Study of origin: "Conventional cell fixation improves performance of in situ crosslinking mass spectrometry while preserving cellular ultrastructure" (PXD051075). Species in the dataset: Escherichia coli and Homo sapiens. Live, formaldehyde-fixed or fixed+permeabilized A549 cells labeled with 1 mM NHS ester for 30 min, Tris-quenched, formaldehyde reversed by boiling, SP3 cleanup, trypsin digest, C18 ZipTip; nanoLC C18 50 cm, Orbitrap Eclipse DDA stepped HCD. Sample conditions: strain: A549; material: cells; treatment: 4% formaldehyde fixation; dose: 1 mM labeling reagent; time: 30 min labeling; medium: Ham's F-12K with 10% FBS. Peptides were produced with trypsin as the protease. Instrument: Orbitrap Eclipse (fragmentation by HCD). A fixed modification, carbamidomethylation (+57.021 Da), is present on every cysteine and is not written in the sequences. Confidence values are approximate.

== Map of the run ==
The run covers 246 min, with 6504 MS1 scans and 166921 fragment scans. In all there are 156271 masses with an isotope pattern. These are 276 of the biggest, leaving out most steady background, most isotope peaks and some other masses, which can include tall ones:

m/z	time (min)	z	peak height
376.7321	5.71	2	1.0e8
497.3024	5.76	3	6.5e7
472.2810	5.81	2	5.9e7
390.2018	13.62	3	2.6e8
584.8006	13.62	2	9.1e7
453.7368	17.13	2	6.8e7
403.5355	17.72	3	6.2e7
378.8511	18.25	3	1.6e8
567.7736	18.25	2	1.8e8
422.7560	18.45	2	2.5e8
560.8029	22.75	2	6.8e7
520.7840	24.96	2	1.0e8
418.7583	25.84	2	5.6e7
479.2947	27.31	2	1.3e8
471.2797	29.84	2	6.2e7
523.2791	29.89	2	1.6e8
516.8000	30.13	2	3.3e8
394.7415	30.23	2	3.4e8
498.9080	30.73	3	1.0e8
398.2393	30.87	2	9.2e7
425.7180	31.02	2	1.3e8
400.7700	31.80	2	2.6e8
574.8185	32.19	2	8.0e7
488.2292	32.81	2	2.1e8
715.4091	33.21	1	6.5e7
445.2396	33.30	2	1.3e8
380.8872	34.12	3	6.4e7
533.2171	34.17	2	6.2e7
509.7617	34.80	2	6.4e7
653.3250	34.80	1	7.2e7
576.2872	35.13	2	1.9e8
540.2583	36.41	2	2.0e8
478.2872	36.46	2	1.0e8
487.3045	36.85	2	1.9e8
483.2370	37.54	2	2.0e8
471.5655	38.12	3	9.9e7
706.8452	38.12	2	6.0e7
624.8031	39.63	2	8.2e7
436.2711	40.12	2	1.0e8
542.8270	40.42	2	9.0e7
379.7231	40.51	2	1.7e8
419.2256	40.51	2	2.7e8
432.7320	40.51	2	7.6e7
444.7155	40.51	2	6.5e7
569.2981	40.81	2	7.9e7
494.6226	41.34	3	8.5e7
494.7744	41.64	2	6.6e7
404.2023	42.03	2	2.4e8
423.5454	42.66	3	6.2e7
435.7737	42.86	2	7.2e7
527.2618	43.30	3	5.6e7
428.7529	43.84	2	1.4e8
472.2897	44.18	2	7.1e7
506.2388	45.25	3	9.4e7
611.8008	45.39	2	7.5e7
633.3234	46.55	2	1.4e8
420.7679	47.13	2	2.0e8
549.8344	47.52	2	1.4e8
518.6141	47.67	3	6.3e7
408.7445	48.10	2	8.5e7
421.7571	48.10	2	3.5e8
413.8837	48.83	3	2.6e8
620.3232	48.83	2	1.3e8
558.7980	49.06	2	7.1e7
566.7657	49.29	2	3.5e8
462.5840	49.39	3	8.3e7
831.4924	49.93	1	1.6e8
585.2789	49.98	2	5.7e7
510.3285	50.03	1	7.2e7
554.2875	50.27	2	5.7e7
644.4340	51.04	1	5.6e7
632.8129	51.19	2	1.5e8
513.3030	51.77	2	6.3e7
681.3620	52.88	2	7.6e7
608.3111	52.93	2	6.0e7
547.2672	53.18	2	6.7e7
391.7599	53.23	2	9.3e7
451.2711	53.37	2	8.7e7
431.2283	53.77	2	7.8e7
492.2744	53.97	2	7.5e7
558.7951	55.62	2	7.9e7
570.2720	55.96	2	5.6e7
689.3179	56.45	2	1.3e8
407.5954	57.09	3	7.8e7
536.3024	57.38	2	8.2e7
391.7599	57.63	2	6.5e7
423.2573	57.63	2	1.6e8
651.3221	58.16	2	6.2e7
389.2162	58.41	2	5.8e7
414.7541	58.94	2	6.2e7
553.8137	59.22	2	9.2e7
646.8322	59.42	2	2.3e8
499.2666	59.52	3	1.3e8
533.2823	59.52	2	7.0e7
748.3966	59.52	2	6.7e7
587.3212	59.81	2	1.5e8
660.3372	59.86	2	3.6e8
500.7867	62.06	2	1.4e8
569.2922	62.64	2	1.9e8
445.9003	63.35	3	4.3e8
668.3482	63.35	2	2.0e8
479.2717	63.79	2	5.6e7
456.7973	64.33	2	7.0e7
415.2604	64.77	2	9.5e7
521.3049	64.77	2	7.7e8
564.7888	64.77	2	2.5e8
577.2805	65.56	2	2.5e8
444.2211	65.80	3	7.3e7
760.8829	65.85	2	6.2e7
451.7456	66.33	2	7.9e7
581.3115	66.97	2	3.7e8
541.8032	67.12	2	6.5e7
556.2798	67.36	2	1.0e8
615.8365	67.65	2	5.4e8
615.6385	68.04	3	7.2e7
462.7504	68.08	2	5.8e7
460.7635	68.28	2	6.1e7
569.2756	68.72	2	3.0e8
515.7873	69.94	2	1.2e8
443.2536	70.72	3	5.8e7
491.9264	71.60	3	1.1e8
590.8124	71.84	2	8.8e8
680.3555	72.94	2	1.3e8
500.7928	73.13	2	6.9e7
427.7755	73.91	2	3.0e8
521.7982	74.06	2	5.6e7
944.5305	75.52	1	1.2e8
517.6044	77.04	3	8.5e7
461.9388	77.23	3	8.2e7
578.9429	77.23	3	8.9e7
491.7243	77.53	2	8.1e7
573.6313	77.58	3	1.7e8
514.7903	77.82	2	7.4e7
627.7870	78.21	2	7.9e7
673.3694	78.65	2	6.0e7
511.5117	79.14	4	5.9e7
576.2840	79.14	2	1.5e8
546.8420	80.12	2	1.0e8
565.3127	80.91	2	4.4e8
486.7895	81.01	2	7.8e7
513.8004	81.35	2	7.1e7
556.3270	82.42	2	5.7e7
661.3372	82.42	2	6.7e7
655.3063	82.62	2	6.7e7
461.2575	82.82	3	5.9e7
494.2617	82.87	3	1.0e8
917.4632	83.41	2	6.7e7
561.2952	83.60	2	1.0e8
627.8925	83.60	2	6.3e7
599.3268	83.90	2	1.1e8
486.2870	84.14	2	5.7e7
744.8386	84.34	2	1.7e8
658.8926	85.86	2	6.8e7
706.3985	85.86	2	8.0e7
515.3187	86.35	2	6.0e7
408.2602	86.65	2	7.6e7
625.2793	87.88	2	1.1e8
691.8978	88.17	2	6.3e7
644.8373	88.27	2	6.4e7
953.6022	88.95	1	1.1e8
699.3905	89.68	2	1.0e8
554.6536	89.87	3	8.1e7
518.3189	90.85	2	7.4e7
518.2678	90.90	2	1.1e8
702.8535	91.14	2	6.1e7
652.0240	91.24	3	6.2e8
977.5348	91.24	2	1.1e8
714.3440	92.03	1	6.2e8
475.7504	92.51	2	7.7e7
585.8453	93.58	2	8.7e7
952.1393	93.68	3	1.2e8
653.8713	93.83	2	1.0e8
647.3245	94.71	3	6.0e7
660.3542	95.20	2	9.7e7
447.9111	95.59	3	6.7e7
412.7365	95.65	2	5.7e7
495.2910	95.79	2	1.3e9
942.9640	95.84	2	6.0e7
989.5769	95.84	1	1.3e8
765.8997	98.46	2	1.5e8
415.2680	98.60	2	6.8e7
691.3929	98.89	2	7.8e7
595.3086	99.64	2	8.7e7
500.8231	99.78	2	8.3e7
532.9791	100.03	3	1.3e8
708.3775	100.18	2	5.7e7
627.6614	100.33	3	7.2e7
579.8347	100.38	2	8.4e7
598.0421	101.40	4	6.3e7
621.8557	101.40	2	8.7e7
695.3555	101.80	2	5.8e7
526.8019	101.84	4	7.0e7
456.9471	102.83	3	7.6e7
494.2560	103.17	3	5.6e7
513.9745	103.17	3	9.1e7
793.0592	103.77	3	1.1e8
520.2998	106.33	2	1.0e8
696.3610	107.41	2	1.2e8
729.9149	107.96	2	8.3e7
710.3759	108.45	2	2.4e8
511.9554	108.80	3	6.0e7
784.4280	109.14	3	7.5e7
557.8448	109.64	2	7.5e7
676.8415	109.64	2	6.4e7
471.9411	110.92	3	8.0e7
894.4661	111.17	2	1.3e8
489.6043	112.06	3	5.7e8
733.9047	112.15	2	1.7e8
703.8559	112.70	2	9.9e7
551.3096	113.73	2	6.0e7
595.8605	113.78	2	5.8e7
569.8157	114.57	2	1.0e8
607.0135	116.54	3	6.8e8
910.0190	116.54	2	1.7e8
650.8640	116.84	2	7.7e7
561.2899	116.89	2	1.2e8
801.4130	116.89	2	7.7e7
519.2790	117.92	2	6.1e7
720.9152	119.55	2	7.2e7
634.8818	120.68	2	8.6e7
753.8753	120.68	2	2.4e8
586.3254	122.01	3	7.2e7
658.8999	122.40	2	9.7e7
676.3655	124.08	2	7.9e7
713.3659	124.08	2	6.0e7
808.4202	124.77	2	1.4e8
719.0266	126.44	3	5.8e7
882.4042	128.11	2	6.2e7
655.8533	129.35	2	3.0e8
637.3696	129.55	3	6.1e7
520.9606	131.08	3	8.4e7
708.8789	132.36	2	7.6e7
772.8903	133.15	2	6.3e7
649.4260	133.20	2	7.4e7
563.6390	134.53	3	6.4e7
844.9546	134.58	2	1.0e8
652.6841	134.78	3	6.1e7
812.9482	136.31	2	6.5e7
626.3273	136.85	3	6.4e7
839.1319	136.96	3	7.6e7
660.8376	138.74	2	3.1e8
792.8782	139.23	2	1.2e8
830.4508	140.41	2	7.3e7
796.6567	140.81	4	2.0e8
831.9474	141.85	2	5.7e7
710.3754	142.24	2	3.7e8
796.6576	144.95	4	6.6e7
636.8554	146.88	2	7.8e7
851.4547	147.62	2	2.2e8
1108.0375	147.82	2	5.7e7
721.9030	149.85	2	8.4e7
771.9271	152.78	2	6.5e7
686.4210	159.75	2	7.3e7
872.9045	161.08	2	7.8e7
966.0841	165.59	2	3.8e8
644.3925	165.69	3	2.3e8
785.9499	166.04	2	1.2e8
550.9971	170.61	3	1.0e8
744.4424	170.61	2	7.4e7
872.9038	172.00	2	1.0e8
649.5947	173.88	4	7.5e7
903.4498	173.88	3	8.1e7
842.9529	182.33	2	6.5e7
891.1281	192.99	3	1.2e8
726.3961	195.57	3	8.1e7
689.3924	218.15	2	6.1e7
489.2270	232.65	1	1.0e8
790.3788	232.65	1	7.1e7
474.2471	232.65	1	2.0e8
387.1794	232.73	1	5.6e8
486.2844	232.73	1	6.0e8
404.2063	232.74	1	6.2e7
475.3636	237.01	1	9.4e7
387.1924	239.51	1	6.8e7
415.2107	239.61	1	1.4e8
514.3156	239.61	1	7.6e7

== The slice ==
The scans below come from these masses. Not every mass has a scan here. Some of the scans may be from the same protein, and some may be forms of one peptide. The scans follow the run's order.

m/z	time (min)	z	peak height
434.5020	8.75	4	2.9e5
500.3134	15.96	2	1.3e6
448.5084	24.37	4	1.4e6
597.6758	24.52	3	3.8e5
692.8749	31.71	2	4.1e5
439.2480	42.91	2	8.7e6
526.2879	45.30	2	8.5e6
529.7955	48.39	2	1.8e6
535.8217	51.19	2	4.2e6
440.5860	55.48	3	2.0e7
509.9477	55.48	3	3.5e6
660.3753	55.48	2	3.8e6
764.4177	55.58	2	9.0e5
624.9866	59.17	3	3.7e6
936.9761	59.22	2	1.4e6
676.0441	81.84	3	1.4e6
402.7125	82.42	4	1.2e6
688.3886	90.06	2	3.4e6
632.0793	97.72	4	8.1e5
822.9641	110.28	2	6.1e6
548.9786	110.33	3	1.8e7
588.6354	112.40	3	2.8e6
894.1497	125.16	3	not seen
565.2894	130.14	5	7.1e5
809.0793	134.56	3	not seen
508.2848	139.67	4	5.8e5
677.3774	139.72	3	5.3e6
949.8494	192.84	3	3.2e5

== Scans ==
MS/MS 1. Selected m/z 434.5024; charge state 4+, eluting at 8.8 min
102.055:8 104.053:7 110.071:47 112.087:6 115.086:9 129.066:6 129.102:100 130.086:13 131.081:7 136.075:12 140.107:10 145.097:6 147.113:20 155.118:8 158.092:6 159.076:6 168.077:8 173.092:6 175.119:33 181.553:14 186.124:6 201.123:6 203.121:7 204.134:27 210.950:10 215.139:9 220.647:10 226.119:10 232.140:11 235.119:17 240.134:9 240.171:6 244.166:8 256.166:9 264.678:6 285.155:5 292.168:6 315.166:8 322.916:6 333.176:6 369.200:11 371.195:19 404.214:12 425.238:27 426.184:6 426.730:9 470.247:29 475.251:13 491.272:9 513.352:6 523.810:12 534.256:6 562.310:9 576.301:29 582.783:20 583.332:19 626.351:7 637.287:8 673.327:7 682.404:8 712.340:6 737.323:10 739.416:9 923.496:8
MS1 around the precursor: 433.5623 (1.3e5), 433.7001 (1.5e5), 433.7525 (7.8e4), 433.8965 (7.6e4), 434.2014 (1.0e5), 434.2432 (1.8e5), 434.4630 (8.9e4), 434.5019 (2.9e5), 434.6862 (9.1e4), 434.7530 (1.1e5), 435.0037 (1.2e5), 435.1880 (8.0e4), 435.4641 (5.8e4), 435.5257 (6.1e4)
Peak annotations: 147.113 [y1], 204.134 [y2], 333.176 [y3], 404.214 [y4], 475.251 [y5], 576.301 [y6], 923.496 [y9], 129.102 [b2++], 523.810 [b10++], 130.086 [y1-NH3], 186.124 [y2-H2O], 315.166 [y3-H2O], 240.171 [b2-NH3], 102.055 [Imm-E], 110.071 [Imm-H]
Putative peptide: KKEVAGAKPHITAAEGK - secure, 99%
From: MICOS complex subunit MIC60 (IMMT, Q16891)

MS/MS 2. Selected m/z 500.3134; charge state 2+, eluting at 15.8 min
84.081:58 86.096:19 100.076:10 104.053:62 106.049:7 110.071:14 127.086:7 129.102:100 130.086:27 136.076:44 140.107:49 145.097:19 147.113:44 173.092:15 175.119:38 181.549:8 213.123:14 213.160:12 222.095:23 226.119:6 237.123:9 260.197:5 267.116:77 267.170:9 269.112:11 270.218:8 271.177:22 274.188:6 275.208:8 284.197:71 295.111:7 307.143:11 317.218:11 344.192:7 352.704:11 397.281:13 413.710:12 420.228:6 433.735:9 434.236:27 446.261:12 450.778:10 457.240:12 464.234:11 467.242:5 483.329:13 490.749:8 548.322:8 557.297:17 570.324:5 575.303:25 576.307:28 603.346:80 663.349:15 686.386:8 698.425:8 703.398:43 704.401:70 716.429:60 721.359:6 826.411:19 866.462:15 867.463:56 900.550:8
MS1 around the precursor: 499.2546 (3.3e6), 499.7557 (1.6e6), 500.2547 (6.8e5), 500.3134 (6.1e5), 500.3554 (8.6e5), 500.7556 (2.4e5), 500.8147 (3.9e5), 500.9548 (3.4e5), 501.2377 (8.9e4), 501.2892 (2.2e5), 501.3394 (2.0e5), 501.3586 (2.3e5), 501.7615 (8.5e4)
Peak annotations: 147.113 [y1], 275.208 [y2], 603.346 [y6], 716.429 [y7], 900.550 [y8], 450.778 [y8++], 284.197 [b2], 397.281 [b3], 129.102 [y1-H2O], 130.086 [y1-NH3], 698.425 [y7-H2O], 267.170 [b2-NH3], 457.240 [internal-PSGSK], 84.081 [Imm-K-NH3], 86.096 [Imm-L/I]
Putative peptide: VK(prop)LPSGSKK - probable, 90%
From: Large ribosomal subunit protein uL2 (RPL8, P62917)

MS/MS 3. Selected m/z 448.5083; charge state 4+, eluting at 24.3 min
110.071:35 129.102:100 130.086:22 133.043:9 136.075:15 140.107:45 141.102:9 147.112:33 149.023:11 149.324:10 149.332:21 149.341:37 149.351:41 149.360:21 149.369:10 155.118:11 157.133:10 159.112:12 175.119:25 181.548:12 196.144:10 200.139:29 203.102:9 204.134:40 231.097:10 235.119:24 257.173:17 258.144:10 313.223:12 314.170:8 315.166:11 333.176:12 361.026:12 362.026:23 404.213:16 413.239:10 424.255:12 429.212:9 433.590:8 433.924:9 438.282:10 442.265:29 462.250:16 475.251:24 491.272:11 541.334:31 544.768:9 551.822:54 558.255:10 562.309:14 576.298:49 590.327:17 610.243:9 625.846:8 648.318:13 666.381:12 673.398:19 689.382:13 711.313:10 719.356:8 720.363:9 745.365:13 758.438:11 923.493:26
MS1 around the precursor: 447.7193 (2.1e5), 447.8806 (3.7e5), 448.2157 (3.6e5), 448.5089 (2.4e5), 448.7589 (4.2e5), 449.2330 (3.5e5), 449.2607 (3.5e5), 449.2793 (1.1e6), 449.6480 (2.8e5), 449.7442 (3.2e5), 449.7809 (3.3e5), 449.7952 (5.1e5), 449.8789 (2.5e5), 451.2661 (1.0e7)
Relative to scan 1, the neutral mass is about 56.02 Da heavier. The peaks in common include scan 1's y1, y2, y3, y4, y5, y6 and y9. Shifted by that mass, divided by the ion's charge: scan 1's b10++ to 551.822.
Peak annotations: 147.112 [y1], 204.134 [y2], 333.176 [y3], 404.213 [y4], 475.251 [y5], 576.298 [y6], 689.382 [y7], 923.493 [y9], 462.250 [y9++], 590.327 [y12++], 625.846 [y13++], 313.223 [b2], 442.265 [b3], 541.334 [b4], 551.822 [b10++], 129.102 [y1-H2O], 130.086 [y1-NH3], 315.166 [y3-H2O], 666.381 [y14-H2O++], 424.255 [b3-H2O], 157.133 [a1], 200.139 [internal-AK], 235.119 [internal-PH], 258.144 [internal-KE], 110.071 [Imm-H]
Putative peptide: K(prop)KEVAGAKPHITAAEGK - favoured, 80%; else KK(prop)EVAGAKPHITAAEGK - outside chance, 10%
The site of the modification is ambiguous.
From: MICOS complex subunit MIC60 (IMMT, Q16891)

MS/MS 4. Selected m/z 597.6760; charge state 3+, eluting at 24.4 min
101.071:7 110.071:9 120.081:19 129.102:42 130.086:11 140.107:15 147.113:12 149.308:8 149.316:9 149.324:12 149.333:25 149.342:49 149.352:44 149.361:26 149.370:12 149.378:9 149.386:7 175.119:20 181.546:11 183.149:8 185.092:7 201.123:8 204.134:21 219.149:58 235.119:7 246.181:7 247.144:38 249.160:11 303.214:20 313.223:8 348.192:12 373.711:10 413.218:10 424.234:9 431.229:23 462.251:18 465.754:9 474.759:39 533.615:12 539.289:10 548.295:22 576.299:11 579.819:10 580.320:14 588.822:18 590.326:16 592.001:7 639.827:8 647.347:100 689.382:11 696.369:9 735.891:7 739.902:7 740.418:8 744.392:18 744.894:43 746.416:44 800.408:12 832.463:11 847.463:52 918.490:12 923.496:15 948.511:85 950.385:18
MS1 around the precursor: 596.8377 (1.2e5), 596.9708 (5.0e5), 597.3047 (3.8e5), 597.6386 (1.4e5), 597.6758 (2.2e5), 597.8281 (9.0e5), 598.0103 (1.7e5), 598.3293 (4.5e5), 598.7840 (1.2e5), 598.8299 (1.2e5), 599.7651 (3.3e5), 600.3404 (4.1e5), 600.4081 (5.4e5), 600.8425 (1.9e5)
Peak annotations: 147.113 [y1], 204.134 [y2], 576.299 [y6], 689.382 [y7], 923.496 [y9], 462.251 [y9++], 590.326 [y12++], 739.902 [y15++], 313.223 [b2], 129.102 [y1-H2O], 130.086 [y1-NH3], 592.001 [p-NH3+++], 110.071 [Imm-H]
Putative peptide: K(prop)KEVAGAKPHITAAEGK - outside chance, 35%
From: MICOS complex subunit MIC60 (IMMT, Q16891), if the peptide is right

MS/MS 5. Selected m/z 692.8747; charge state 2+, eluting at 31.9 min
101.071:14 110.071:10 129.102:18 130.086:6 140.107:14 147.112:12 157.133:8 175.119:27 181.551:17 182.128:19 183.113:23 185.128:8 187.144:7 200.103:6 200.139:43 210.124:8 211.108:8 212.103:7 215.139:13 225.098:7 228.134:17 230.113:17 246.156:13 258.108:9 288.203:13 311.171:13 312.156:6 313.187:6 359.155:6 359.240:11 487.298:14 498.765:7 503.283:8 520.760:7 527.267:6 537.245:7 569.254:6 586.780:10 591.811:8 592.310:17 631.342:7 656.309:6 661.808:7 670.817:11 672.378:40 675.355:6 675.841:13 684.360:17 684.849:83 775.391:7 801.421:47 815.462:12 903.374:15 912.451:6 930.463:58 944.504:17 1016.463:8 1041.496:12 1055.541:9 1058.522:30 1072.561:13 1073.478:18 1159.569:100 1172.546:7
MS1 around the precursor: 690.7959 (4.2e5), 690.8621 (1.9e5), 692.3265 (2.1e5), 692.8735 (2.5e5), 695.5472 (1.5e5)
Peak annotations: 147.112 [y1], 503.283 [y4], 631.342 [y5], 815.462 [y6], 944.504 [y7], 1072.561 [y8], 185.128 [b2], 313.187 [b3], 129.102 [y1-H2O], 130.086 [y1-NH3], 1055.541 [y8-NH3], 591.811 [y9-H2O++], 157.133 [a2], 684.360 [p-NH3++], 101.071 [Imm-Q]
Putative peptide: LAQQEK(prop)QEQVK - uncertain, 40%
From: MICOS complex subunit MIC60 (IMMT, Q16891), if the peptide is right

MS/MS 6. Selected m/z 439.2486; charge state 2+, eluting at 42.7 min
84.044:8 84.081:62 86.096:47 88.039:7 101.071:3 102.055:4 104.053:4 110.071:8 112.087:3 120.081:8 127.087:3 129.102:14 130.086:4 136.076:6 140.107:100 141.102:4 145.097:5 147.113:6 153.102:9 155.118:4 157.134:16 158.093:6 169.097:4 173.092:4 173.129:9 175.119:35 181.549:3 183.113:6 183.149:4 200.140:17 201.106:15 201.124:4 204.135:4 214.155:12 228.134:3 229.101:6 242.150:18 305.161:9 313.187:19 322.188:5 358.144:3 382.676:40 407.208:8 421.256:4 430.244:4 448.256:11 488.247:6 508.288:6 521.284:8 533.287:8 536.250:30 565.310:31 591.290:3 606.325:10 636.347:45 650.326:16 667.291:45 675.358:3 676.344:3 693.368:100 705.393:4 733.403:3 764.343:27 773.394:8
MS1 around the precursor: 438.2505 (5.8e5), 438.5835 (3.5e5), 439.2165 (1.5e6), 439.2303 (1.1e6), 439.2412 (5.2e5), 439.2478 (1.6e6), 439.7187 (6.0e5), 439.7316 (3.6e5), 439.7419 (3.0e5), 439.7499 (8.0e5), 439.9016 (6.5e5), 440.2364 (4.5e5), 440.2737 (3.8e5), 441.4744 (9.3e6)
Peak annotations: 175.119 [y1], 322.188 [y2], 421.256 [y3], 508.288 [y4], 565.310 [y5], 636.347 [y6], 693.368 [y7], 242.150 [b2], 313.187 [b3], 158.093 [y1-NH3], 305.161 [y2-NH3], 675.358 [y7-H2O], 676.344 [y7-NH3], 157.134 [a1], 214.155 [a2], 430.244 [p-H2O++], 112.087 [Imm-R-NH3], 120.081 [Imm-F]
Putative peptide: K(prop)GAGSVFR - favoured, 80%; else (prop)-KGAGSVFR - outside chance, 10%
The site of the modification is ambiguous.
From: Large ribosomal subunit protein uL2 (RPL8, P62917)

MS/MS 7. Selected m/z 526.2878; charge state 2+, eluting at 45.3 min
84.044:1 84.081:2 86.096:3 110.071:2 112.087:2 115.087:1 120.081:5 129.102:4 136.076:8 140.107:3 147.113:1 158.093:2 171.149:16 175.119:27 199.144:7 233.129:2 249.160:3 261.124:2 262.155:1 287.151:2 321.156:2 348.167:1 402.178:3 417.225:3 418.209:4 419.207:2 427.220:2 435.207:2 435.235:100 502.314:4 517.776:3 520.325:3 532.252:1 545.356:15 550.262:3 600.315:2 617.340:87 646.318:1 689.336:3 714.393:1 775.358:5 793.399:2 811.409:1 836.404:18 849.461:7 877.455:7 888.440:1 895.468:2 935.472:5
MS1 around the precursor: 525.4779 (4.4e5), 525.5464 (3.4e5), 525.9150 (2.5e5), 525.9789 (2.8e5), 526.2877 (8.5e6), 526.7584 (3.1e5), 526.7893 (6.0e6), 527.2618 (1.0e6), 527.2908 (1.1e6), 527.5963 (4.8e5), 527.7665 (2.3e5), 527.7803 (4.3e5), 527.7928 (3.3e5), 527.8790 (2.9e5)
Peak annotations: 175.119 [y1], 435.235 [y3], 550.262 [y4], 427.220 [y6++], 199.144 [b2], 502.314 [b4], 617.340 [b5], 714.393 [b6], 877.455 [b7], 158.093 [y1-NH3], 321.156 [y2-NH3], 417.225 [y3-H2O], 418.209 [y3-NH3], 532.252 [y4-H2O], 689.336 [y5-NH3], 836.404 [y6-NH3], 935.472 [y7-NH3], 600.315 [b5-NH3], 171.149 [a2], 849.461 [a7], 517.776 [p-NH3++], 233.129 [internal-PY-CO], 261.124 [internal-PY], 419.207 [internal-FRD], 112.087 [Imm-R-NH3], 120.081 [Imm-F], 136.076 [Imm-Y]
Putative peptide: VVFRDPYR - secure, 99%
From: Large ribosomal subunit protein uL2 (RPL8, P62917)

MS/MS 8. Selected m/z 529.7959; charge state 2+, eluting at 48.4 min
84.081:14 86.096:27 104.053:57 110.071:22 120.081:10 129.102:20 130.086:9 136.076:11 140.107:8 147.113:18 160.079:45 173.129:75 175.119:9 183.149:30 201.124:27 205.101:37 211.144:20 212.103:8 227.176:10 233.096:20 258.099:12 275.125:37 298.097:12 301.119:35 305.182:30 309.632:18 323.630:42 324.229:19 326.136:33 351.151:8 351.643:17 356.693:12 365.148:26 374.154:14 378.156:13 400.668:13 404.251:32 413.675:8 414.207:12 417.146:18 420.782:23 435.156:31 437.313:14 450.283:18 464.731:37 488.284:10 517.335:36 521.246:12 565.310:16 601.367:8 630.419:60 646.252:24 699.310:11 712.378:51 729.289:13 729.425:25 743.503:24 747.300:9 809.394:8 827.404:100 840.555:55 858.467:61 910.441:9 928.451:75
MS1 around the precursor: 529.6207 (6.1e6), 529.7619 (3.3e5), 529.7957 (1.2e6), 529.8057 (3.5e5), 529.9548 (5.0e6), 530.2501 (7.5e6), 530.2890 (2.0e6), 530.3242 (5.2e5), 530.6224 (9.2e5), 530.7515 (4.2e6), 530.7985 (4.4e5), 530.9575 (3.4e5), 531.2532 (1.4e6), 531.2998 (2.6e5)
Peak annotations: 175.119 [y1], 488.284 [y3], 601.367 [y4], 729.425 [y6], 858.467 [y7], 201.124 [b2], 173.129 [a2], 86.096 [Imm-L/I]
Putative peptide: TVEGALK(prop)ER - uncertain, 40%
From: MICOS complex subunit MIC60 (IMMT, Q16891), if the peptide is right

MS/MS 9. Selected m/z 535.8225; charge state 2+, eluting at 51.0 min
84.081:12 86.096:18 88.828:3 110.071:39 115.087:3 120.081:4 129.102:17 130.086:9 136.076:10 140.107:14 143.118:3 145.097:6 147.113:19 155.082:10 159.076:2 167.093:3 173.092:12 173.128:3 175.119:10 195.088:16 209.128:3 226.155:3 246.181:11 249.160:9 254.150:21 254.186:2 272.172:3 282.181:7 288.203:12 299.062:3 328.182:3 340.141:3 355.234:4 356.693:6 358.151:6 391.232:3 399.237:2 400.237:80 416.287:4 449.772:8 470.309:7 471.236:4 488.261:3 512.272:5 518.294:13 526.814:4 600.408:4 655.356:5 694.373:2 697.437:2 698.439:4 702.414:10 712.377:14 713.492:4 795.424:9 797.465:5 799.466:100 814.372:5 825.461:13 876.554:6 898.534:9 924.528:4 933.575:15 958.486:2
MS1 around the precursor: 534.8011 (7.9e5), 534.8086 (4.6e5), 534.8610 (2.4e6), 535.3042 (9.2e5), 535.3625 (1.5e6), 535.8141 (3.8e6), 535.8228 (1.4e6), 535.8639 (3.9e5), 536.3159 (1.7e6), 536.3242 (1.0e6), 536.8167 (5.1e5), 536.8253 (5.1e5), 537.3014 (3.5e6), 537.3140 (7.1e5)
Peak annotations: 147.113 [y1], 246.181 [y2], 416.287 [y4], 600.408 [y5], 713.492 [y6], 876.554 [y7], 933.575 [y8], 195.088 [b2], 358.151 [b3], 471.236 [b4], 655.356 [b5], 328.182 [b5++], 712.377 [b6], 356.693 [b6++], 825.461 [b7], 924.528 [b8], 129.102 [y1-H2O], 130.086 [y1-NH3], 340.141 [b3-H2O], 694.373 [b6-H2O], 167.093 [a2], 797.465 [a7], 526.814 [p-H2O++], 355.234 [internal-IK(prop)G], 518.294 [internal-GYIK(prop)], 84.081 [Imm-K-NH3], 86.096 [Imm-L/I], 110.071 [Imm-H], 136.076 [Imm-Y]
Putative peptide: HGYIK(prop)GIVK - probable, 90%
From: Large ribosomal subunit protein uL2 (RPL8, P62917)

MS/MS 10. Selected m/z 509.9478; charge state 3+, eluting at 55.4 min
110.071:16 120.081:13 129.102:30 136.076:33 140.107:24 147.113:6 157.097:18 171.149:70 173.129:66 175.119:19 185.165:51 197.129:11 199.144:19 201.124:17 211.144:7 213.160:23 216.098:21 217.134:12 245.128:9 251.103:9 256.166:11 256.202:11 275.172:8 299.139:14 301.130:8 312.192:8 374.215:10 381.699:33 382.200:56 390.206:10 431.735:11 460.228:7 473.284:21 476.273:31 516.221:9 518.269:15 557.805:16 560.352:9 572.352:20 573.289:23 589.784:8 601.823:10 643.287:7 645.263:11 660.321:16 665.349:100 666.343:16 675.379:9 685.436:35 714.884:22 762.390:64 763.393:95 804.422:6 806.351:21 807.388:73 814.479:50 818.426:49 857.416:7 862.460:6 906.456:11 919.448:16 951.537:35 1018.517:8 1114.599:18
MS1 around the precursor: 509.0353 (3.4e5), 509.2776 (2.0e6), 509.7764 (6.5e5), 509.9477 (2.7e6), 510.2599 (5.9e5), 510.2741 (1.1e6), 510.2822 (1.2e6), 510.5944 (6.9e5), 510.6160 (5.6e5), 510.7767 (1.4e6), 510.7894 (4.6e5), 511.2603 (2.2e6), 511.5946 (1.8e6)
Peak annotations: 175.119 [y1], 374.215 [y3], 473.284 [y4], 572.352 [y5], 685.436 [y6], 814.479 [y7], 951.537 [y8], 476.273 [y8++], 1114.599 [y9], 557.805 [y9++], 665.349 [y11++], 714.884 [y12++], 199.144 [b2], 171.149 [a2], 516.221 [internal-SQYH], 110.071 [Imm-H], 136.076 [Imm-Y]
Putative peptide: VVSQYHELVVQAR - secure, 99%
From: MICOS complex subunit MIC60 (IMMT, Q16891)

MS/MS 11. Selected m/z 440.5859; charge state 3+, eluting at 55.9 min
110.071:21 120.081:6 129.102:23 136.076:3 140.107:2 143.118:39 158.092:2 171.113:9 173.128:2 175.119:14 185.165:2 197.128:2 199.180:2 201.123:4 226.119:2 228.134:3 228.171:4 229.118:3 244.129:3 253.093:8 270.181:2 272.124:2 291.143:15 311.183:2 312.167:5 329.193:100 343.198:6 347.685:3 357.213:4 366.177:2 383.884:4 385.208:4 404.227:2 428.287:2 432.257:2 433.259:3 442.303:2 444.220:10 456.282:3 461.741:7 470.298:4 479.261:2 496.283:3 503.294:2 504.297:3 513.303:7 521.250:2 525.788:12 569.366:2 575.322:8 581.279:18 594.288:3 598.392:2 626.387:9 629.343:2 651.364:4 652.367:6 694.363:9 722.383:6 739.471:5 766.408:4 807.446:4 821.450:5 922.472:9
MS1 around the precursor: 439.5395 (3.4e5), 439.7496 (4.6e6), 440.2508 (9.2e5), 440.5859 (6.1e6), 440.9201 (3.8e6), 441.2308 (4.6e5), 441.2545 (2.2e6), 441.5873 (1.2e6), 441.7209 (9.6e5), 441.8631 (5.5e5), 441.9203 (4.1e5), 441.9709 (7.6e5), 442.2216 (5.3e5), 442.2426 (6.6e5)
Peak annotations: 175.119 [y1], 329.193 [y3], 444.220 [y4], 581.279 [y5], 291.143 [y5++], 694.363 [y6], 347.685 [y6++], 807.446 [y7], 404.227 [y7++], 922.472 [y8], 461.741 [y8++], 525.788 [y9++], 575.322 [y10++], 383.884 [y10+++], 171.113 [b2], 270.181 [b3], 513.303 [b5], 626.387 [b6], 739.471 [b7], 496.283 [b9++], 158.092 [y1-NH3], 311.183 [y3-H2O], 312.167 [y3-NH3], 143.118 [a2], 598.392 [a6], 201.123 [internal-DI-CO], 228.171 [internal-VK], 229.118 [internal-DI], 244.129 [internal-KD], 253.093 [internal-HD], 343.198 [internal-VKD], 357.213 [internal-KDI], 366.177 [internal-IHD], 456.282 [internal-IVKD], 470.298 [internal-KDII], 479.261 [internal-DIIH], 110.071 [Imm-H]
Putative peptide: GIVKDIIHDPGR - secure, 99%
From: Large ribosomal subunit protein uL2 (RPL8, P62917)

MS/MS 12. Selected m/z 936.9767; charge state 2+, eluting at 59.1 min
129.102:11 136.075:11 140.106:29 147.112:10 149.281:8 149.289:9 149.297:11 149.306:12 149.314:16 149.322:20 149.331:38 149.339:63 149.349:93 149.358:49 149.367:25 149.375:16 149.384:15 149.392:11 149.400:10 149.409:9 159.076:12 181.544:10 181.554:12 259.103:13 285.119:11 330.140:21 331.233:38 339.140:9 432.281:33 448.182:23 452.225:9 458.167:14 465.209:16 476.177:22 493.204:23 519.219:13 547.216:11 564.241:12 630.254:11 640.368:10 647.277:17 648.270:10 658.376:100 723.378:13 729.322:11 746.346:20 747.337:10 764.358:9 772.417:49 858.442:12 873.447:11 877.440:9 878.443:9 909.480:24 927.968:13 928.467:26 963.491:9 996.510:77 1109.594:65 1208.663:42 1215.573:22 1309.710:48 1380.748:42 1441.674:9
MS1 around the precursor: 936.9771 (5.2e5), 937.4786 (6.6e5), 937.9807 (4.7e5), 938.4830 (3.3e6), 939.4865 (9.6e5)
Peak annotations: 147.112 [y1], 331.233 [y2], 432.281 [y3], 658.376 [y5], 772.417 [y6], 909.480 [y7], 996.510 [y8], 1109.594 [y9], 1208.663 [y10], 1309.710 [y11], 1380.748 [y12], 159.076 [b2], 330.140 [b4], 493.204 [b5], 564.241 [b6], 764.358 [b8], 877.440 [b9], 1215.573 [b12], 1441.674 [b14], 129.102 [y1-H2O], 640.368 [y5-H2O], 476.177 [b5-NH3], 547.216 [b6-NH3], 647.277 [b7-H2O], 746.346 [b8-H2O], 747.337 [b8-NH3], 465.209 [a5], 927.968 [p-H2O++], 928.467 [p-NH3++], 259.103 [internal-SGN], 339.140 [internal-SHN], 452.225 [internal-ISHN], 136.075 [Imm-Y], 878.443 [b9 13C]
Putative peptide: ASGNYATVISHNPETK(prop)K - probable, 90%
From: Large ribosomal subunit protein uL2 (RPL8, P62917)

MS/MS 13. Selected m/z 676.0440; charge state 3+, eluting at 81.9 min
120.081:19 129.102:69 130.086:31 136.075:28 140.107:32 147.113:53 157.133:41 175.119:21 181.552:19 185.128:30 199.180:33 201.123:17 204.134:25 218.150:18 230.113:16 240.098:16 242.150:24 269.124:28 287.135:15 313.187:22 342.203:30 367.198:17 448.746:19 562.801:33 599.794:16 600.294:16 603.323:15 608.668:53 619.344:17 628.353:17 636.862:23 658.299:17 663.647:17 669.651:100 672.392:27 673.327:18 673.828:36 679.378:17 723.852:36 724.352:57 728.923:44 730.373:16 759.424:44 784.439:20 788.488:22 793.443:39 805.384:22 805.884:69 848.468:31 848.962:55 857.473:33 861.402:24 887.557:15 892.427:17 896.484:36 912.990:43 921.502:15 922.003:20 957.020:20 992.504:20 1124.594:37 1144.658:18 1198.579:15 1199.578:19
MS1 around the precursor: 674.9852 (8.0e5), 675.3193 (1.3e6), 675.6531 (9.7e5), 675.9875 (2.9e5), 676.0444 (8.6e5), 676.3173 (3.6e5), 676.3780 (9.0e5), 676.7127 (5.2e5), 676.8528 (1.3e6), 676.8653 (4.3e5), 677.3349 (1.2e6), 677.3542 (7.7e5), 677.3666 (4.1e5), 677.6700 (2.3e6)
Peak annotations: 147.113 [y1], 218.150 [y2], 788.488 [y7], 887.557 [y8], 1144.658 [y10], 636.862 [y11++], 728.923 [y12++], 793.443 [y13++], 857.473 [y14++], 921.502 [y15++], 957.020 [y16++], 185.128 [b2], 313.187 [b3], 129.102 [y1-H2O], 130.086 [y1-NH3], 201.123 [y2-NH3], 628.353 [y11-NH3++], 784.439 [y13-H2O++], 848.468 [y14-H2O++], 848.962 [y14-NH3++], 912.990 [y15-NH3++], 896.484 [b15-NH3++], 157.133 [a2], 922.003 [y15++ 13C]
Putative peptide: LAQQEK(prop)QEQVKIESLAK - probable, 90%
From: MICOS complex subunit MIC60 (IMMT, Q16891)

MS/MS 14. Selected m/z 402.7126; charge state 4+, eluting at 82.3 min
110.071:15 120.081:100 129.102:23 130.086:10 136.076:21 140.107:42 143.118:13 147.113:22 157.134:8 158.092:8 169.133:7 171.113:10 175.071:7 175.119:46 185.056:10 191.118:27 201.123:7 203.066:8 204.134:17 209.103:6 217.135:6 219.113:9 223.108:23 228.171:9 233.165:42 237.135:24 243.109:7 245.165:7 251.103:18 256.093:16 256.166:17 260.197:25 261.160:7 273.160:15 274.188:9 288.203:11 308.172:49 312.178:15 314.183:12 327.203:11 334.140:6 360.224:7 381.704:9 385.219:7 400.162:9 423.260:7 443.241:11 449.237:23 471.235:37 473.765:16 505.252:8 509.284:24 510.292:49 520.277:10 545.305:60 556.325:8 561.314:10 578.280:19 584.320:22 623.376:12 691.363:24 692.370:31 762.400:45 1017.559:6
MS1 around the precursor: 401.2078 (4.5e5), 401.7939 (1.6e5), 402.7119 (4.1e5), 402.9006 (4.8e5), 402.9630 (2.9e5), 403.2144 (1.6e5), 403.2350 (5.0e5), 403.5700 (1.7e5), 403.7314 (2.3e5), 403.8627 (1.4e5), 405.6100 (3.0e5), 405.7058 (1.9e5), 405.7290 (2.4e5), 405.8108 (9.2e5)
Peak annotations: 175.119 [y1], 312.178 [y2], 449.237 [y3], 578.280 [y4], 691.363 [y5], 762.400 [y6], 381.704 [y6++], 473.765 [y7++], 1017.559 [y8], 509.284 [y8++], 219.113 [b2], 334.140 [b3], 158.092 [y1-NH3], 191.118 [a2], 327.203 [internal-AK(prop)A], 110.071 [Imm-H], 120.081 [Imm-F]
Putative peptide: AFDSAVAK(prop)ALEHHR - probable, 90%
From: MICOS complex subunit MIC60 (IMMT, Q16891)

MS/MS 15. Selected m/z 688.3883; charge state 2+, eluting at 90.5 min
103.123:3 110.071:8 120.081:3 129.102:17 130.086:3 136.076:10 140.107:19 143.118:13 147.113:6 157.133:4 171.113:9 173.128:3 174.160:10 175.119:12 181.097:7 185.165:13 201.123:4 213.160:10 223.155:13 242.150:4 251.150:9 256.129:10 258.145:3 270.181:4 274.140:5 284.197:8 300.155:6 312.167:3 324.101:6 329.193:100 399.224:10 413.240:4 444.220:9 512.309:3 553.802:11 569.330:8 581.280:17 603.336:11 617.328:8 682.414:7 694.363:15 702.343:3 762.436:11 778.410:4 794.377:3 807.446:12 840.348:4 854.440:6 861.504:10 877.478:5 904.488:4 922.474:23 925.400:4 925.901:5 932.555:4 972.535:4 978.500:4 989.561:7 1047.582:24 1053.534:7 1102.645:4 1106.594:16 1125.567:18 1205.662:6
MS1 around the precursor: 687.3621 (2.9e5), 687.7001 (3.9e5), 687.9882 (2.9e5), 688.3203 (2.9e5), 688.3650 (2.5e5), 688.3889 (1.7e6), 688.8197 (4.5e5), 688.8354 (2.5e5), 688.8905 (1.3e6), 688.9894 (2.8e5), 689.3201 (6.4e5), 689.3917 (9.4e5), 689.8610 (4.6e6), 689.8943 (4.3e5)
Relative to scan 11, the neutral mass is about 56.03 Da heavier. Recurring here: scan 11's b3, y1, y3, y4, y5, y6, y7 and y8. Moved by the same mass, divided by the ion's charge: that scan's b5 to 569.330, b6 to 682.414, y9++ to 553.802, y10++ to 603.336.
Peak annotations: 175.119 [y1], 329.193 [y3], 444.220 [y4], 581.280 [y5], 694.363 [y6], 807.446 [y7], 922.474 [y8], 1106.594 [y9], 553.802 [y9++], 1205.662 [y10], 603.336 [y10++], 171.113 [b2], 270.181 [b3], 569.330 [b5], 682.414 [b6], 932.555 [b8], 1047.582 [b9], 312.167 [y3-NH3], 143.118 [a2], 185.165 [internal-IV-CO], 213.160 [internal-IV], 223.155 [internal-IH-CO], 251.150 [internal-IH], 284.197 [internal-VK(prop)], 300.155 [internal-K(prop)D], 399.224 [internal-VK(prop)D], 413.240 [internal-K(prop)DI], 512.309 [internal-IVK(prop)D], 110.071 [Imm-H]
Putative peptide: GIVK(prop)DIIHDPGR - probable, 90%
From: Large ribosomal subunit protein uL2 (RPL8, P62917)

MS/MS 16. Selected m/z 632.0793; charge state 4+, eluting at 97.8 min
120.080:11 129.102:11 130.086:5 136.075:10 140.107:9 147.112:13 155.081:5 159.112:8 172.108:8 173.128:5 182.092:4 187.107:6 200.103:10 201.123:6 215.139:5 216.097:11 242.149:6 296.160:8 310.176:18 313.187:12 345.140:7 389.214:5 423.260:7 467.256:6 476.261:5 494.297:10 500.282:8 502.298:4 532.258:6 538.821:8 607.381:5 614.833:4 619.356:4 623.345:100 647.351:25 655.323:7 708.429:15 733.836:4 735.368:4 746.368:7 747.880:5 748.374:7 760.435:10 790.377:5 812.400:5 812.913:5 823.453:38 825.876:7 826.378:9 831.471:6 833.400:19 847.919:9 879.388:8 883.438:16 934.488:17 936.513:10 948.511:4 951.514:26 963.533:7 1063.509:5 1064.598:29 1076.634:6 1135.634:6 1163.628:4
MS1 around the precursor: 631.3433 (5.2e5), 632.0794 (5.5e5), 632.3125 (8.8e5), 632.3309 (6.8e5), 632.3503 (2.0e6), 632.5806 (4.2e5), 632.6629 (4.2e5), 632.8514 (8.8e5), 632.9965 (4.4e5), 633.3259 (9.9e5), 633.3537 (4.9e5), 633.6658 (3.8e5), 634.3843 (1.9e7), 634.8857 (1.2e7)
Peak annotations: 147.112 [y1], 655.323 [y5], 747.880 [y13++], 812.400 [y14++], 847.919 [y15++], 883.438 [y16++], 500.282 [b4], 647.351 [b5], 760.435 [b6], 831.471 [b7], 129.102 [y1-H2O], 130.086 [y1-NH3], 619.356 [a5], 120.080 [Imm-F], 136.075 [Imm-Y]
Putative peptide: RTELFIAAEGIHTGQFVYCGKK - probable, 90%
From: Large ribosomal subunit protein uL2 (RPL8, P62917)
Apparently also in the isolation window: QALQDTLALYK, 2+, precursor 632.35. Ions: 200.103 [b2], 310.176 [y2], 313.187 [b3], 423.260 [y3], 494.297 [y4], 607.381 [y5], 708.429 [y6], 823.453 [y7], 951.514 [y8], 1064.598 [y9], 1135.634 [y10]

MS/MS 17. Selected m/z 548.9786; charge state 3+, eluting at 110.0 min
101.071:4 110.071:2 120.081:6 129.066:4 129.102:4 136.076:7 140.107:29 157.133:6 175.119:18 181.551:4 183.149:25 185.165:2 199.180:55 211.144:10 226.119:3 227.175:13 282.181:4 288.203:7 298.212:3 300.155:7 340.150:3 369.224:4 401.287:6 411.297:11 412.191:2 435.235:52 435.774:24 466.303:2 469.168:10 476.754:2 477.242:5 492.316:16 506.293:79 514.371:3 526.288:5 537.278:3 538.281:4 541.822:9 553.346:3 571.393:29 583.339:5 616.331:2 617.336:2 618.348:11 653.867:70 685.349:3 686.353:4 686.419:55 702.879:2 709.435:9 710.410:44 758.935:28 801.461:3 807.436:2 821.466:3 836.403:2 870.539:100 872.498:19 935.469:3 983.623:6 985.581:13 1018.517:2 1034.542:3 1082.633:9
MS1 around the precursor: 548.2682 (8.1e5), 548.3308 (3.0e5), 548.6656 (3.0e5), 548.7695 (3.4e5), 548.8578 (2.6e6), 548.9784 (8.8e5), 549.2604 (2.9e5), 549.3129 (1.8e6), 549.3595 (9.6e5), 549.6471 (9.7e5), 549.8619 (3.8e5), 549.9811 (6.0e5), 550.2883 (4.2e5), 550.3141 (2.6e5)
Peak annotations: 175.119 [y1], 435.235 [y3], 476.754 [y7++], 526.288 [y8++], 618.348 [y9++], 653.867 [y10++], 710.410 [y11++], 758.935 [y12++], 506.293 [y12+++], 129.066 [b2], 226.119 [b3], 836.403 [y6-NH3], 935.469 [y7-NH3], 1034.542 [y8-NH3], 101.071 [a2], 282.181 [internal-APL], 466.303 [internal-PLAK(prop)], 120.081 [Imm-F], 136.076 [Imm-Y]
Putative peptide: GAPLAK(prop)VVFRDPYR - probable, 90%
From: Large ribosomal subunit protein uL2 (RPL8, P62917)

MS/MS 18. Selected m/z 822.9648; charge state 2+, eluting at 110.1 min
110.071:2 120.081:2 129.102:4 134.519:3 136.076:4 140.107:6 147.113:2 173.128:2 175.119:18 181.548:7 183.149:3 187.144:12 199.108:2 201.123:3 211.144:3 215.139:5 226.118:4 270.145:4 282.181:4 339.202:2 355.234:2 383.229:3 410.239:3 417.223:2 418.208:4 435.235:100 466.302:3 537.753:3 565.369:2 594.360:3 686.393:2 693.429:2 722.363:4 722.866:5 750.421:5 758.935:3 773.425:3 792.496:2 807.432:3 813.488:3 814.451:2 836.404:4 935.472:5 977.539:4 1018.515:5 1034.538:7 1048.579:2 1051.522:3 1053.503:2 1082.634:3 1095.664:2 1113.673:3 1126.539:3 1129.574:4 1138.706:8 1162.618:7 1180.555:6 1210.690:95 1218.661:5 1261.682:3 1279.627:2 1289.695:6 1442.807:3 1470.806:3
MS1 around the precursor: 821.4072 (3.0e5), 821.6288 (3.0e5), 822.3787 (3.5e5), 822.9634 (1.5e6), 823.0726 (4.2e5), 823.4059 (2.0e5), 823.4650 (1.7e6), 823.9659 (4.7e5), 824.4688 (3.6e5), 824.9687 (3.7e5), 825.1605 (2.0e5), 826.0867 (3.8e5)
Same neutral mass as scan 17, at another charge and at about the same time. Recurring here: scan 17's b3, y1, y3 and y12++.
Peak annotations: 175.119 [y1], 435.235 [y3], 758.935 [y12++], 226.118 [b3], 339.202 [b4], 410.239 [b5], 594.360 [b6], 693.429 [b7], 792.496 [b8], 1095.664 [b10], 1210.690 [b11], 1470.806 [b13], 417.223 [y3-H2O], 418.208 [y3-NH3], 836.404 [y6-NH3], 935.472 [y7-NH3], 1034.538 [y8-NH3], 1218.661 [y9-NH3], 1289.695 [y10-NH3], 750.421 [y12-NH3++], 1442.807 [a13], 814.451 [p-NH3++], 183.149 [internal-PL-CO], 211.144 [internal-PL], 282.181 [internal-APL], 355.234 [internal-AK(prop)V], 466.302 [internal-PLAK(prop)], 565.369 [internal-PLAK(prop)V], 120.081 [Imm-F], 136.076 [Imm-Y]
Putative peptide: GAPLAK(prop)VVFRDPYR - probable, 90%
From: Large ribosomal subunit protein uL2 (RPL8, P62917)

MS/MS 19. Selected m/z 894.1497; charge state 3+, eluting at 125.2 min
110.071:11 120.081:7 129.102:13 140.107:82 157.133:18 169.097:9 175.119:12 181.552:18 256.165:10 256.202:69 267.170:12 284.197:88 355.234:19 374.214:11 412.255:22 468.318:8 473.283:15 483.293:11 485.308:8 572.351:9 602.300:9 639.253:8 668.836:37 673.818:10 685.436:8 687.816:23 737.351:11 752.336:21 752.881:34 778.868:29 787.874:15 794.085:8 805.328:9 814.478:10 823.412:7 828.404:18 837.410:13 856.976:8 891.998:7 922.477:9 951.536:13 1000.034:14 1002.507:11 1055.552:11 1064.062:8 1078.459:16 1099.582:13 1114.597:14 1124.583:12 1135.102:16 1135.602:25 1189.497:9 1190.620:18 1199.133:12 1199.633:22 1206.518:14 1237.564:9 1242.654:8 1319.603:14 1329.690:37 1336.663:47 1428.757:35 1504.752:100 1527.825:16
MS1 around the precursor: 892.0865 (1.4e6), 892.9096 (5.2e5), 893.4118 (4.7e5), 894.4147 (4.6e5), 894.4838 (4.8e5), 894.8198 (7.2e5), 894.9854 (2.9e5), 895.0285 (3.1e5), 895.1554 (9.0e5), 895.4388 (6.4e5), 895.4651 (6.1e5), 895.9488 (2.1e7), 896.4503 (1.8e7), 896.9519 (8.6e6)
Relative to scan 10, this peptide measures about 1152.61 Da heavier. Shared peaks include that scan's y1, y3, y4, y5, y6, y7, y8 and y9.
Peak annotations: 175.119 [y1], 374.214 [y3], 473.283 [y4], 572.351 [y5], 685.436 [y6], 814.478 [y7], 951.536 [y8], 1114.597 [y9], 1242.654 [y10], 1329.690 [y11], 1428.757 [y12], 1527.825 [y13], 891.998 [y15++], 1000.034 [y17++], 1064.062 [y18++], 1099.582 [y19++], 1135.102 [y20++], 1199.133 [y21++], 284.197 [b2], 412.255 [b3], 483.293 [b4], 1055.552 [y18-NH3++], 1190.620 [y21-NH3++], 267.170 [b2-NH3], 1135.602 [b10-H2O], 157.133 [a1], 256.202 [a2], 256.165 [internal-AK(prop)], 355.234 [internal-AK(prop)V], 110.071 [Imm-H], 1199.633 [y21++ 13C]
Putative peptide: K(prop)VQAAQSEAK(prop)VVSQYHELVVQAR - probable, 90%
From: MICOS complex subunit MIC60 (IMMT, Q16891)

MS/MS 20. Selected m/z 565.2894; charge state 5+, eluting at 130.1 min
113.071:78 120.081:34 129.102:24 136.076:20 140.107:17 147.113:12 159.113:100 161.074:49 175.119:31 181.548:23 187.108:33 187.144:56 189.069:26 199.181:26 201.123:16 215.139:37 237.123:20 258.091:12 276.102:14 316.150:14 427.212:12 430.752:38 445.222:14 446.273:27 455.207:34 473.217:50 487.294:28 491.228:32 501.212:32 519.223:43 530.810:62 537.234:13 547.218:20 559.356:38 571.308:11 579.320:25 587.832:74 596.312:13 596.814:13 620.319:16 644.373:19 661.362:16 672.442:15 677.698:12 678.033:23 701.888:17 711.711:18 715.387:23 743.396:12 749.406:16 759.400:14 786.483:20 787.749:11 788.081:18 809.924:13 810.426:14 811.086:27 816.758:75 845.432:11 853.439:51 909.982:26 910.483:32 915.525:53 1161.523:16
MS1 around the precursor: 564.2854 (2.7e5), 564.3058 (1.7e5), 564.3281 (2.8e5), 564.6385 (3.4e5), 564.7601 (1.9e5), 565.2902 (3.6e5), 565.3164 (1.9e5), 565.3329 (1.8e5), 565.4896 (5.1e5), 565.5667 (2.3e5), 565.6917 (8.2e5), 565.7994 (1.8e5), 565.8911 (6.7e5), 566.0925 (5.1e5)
Peak annotations: 175.119 [y1], 430.752 [y7++], 487.294 [y8++], 530.810 [y9++], 587.832 [y10++], 644.373 [y11++], 701.888 [y12++], 759.400 [y13++], 809.924 [y14++], 853.439 [y15++], 909.982 [y16++], 711.711 [y19+++], 749.406 [y20+++], 787.749 [y21+++], 816.758 [y22+++], 189.069 [b2], 276.102 [b3], 579.320 [y10-NH3++], 258.091 [b3-H2O], 161.074 [a2], 316.150 [internal-SDL], 788.081 [y21+++ 13C], 810.426 [y14++ 13C], 910.483 [y16++ 13C]
Putative peptide: GMSVSDLADKLSTDDLNSLIAHAHRR - secure, 99%
From: MICOS complex subunit MIC60 (IMMT, Q16891)

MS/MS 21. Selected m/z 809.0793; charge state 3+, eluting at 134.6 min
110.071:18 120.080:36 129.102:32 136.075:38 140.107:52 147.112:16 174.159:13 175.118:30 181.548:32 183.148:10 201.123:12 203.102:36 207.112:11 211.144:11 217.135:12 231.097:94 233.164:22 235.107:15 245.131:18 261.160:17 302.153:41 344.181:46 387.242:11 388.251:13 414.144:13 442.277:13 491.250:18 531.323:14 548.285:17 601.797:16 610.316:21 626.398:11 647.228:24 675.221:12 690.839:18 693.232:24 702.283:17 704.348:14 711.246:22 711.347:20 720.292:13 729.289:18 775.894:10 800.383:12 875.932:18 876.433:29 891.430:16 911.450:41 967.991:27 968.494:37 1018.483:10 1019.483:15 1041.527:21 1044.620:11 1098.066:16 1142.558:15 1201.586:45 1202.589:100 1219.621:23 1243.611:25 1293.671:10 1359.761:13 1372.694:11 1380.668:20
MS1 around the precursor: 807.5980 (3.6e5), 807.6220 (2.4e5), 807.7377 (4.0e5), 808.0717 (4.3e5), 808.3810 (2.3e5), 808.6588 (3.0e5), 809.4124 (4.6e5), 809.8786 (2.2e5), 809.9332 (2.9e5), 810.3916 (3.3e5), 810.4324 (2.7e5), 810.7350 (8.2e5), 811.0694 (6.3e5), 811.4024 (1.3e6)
Peak annotations: 147.112 [y1], 388.251 [y3], 548.285 [y4], 711.347 [y5], 1142.558 [y9], 1243.611 [y10], 1380.668 [y11], 690.839 [y11++], 775.894 [y13++], 875.932 [y15++], 911.450 [y16++], 967.991 [y17++], 1041.527 [y18++], 1098.066 [y19++], 231.097 [b2], 344.181 [b3], 491.250 [b4], 1019.483 [b18++], 129.102 [y1-H2O], 203.102 [a2], 110.071 [Imm-H], 120.080 [Imm-F], 136.075 [Imm-Y], 876.433 [y15++ 13C], 968.494 [y17++ 13C]
Putative peptide: TELFIAAEGIHTGQFVYCGK(prop)K - favoured, 80%
From: Large ribosomal subunit protein uL2 (RPL8, P62917), if the peptide is right

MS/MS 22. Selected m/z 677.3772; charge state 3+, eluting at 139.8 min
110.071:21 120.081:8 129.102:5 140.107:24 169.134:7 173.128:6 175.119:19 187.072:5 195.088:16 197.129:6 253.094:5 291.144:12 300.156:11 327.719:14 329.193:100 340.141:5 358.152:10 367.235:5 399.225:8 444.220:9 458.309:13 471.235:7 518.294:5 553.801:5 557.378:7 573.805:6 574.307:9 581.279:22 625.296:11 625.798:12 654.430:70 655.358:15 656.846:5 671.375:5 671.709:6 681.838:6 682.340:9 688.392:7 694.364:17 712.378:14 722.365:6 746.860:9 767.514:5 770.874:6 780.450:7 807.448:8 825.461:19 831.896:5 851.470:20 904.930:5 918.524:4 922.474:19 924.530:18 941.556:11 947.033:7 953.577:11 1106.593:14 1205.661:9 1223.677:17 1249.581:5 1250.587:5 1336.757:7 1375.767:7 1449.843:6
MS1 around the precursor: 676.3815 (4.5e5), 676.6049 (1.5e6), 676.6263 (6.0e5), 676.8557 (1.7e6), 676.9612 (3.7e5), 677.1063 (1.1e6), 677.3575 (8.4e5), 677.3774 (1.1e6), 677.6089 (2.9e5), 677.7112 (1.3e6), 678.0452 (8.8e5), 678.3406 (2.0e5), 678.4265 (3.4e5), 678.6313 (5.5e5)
Compared with scan 15, the neutral mass is about 654.35 Da heavier. The peaks in common include scan 15's y4, y5, y6, y7, y8, y9, y9++ and y10. Shifted by that mass: scan 15's b2 to 825.461 (b7 here), b3 to 924.530 (b8 here), b5 to 1223.677 (b10 here), b6 to 1336.757 (b11 here).
Peak annotations: 175.119 [y1], 329.193 [y3], 444.220 [y4], 581.279 [y5], 291.144 [y5++], 694.364 [y6], 807.448 [y7], 922.474 [y8], 1106.593 [y9], 553.801 [y9++], 1205.661 [y10], 1375.767 [y12], 688.392 [y12++], 780.450 [y13++], 918.524 [y15++], 947.033 [y16++], 195.088 [b2], 358.152 [b3], 471.235 [b4], 655.358 [b5], 712.378 [b6], 825.461 [b7], 924.530 [b8], 1223.677 [b10], 1336.757 [b11], 1449.843 [b12], 851.470 [b14++], 340.141 [b3-H2O], 671.375 [p-H2O+++], 671.709 [p-NH3+++], 253.094 [internal-HD], 300.156 [internal-K(prop)D], 399.225 [internal-VK(prop)D], 518.294 [internal-GYIK(prop)], 110.071 [Imm-H]
Putative peptide: HGYIK(prop)GIVK(prop)DIIHDPGR - probable, 90%
From: Large ribosomal subunit protein uL2 (RPL8, P62917)

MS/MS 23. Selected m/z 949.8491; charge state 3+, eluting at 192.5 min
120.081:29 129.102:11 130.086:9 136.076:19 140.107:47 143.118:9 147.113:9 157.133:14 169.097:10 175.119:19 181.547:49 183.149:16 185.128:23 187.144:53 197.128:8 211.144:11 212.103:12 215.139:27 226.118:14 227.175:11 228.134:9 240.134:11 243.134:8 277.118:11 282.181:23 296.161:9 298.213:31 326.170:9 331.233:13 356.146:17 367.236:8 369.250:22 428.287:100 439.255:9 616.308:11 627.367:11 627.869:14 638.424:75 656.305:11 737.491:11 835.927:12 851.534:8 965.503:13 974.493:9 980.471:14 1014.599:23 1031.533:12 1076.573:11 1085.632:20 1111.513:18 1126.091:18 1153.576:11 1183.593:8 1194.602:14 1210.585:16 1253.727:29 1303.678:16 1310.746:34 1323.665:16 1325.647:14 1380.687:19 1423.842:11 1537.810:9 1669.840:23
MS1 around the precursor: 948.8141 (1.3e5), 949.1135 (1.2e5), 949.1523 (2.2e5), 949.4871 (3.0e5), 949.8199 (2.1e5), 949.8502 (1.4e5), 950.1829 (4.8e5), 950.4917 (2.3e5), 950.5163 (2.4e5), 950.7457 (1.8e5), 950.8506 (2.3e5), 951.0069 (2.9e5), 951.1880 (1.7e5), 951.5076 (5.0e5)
Peak annotations: 147.113 [y1], 331.233 [y2], 428.287 [y3], 638.424 [y5], 737.491 [y6], 369.250 [y6++], 851.534 [y7], 1014.599 [y8], 1085.632 [y9], 1253.727 [y11], 627.367 [y11++], 1310.746 [y12], 1423.842 [y13], 215.139 [b2], 1194.602 [b10], 1325.647 [b11], 1537.810 [b13], 129.102 [y1-H2O], 130.086 [y1-NH3], 197.128 [b2-H2O], 187.144 [a2], 169.097 [internal-PA], 183.149 [internal-IP-CO], 211.144 [internal-IP], 226.118 [internal-GPA], 240.134 [internal-PAA], 277.118 [internal-FE], 282.181 [internal-PK(prop)], 367.236 [internal-VLGP], 616.308 [internal-PAAYNV], 120.081 [Imm-F], 136.076 [Imm-Y], 627.869 [y11++ 13C]
Putative peptide: TIPYSDKLFEMVLGPAAYNVPLPK(prop)K - probable, 90%
From: MICOS complex subunit MIC60 (IMMT, Q16891)

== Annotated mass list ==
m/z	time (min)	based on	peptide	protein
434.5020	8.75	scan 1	KKEVAGAKPHITAAEGK	IMMT
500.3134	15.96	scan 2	VK(prop)LPSGSKK	RPL8
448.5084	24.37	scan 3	K(prop)KEVAGAKPHITAAEGK (site uncertain)	IMMT
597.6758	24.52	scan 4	K(prop)KEVAGAKPHITAAEGK (only a guess)	IMMT, if the peptide is right
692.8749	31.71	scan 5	LAQQEK(prop)QEQVK (only a guess)	IMMT, if the peptide is right
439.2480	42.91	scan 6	K(prop)GAGSVFR (site uncertain)	RPL8
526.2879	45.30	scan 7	VVFRDPYR	RPL8
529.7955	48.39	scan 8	TVEGALK(prop)ER (only a guess)	IMMT, if the peptide is right
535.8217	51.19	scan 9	HGYIK(prop)GIVK	RPL8
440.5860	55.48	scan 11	GIVKDIIHDPGR	RPL8
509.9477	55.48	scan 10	VVSQYHELVVQAR	IMMT
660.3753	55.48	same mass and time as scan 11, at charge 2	GIVKDIIHDPGR	RPL8
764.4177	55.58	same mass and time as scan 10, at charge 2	VVSQYHELVVQAR	IMMT
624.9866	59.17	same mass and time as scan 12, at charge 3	ASGNYATVISHNPETK(prop)K	RPL8
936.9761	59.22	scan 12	ASGNYATVISHNPETK(prop)K	RPL8
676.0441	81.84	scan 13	LAQQEK(prop)QEQVKIESLAK	IMMT
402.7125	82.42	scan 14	AFDSAVAK(prop)ALEHHR	IMMT
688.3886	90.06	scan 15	GIVK(prop)DIIHDPGR	RPL8
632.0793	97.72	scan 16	RTELFIAAEGIHTGQFVYCGKK	RPL8
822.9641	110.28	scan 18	GAPLAK(prop)VVFRDPYR	RPL8
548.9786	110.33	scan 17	GAPLAK(prop)VVFRDPYR	RPL8
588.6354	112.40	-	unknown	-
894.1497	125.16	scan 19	K(prop)VQAAQSEAK(prop)VVSQYHELVVQAR	IMMT
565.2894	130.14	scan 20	GMSVSDLADKLSTDDLNSLIAHAHRR	IMMT
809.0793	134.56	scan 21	TELFIAAEGIHTGQFVYCGK(prop)K (uncertain)	RPL8, if the peptide is right
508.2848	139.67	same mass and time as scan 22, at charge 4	HGYIK(prop)GIVK(prop)DIIHDPGR	RPL8
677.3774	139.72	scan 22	HGYIK(prop)GIVK(prop)DIIHDPGR	RPL8
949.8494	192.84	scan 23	TIPYSDKLFEMVLGPAAYNVPLPK(prop)K	IMMT

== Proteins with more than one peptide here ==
- Scans 1, 3, 10, 13, 14, 19, 20 and 23: 7 peptides of MICOS complex subunit MIC60 (IMMT, Q16891). These scans cover residues 78-102, 206-222, 314-330, 344-366, 386-411 and 444-457 of its 758 residues. Scans 4, 5 and 8 may belong here too.
- Scans 2, 6, 7, 9, 11, 12, 15, 16, 17, 18 and 22: 9 peptides of Large ribosomal subunit protein uL2 (RPL8, P62917). These scans cover residues 10-17, 38-68, 72-93, 129-145 and 148-156 of its 257 residues. Scan 21 may belong here too.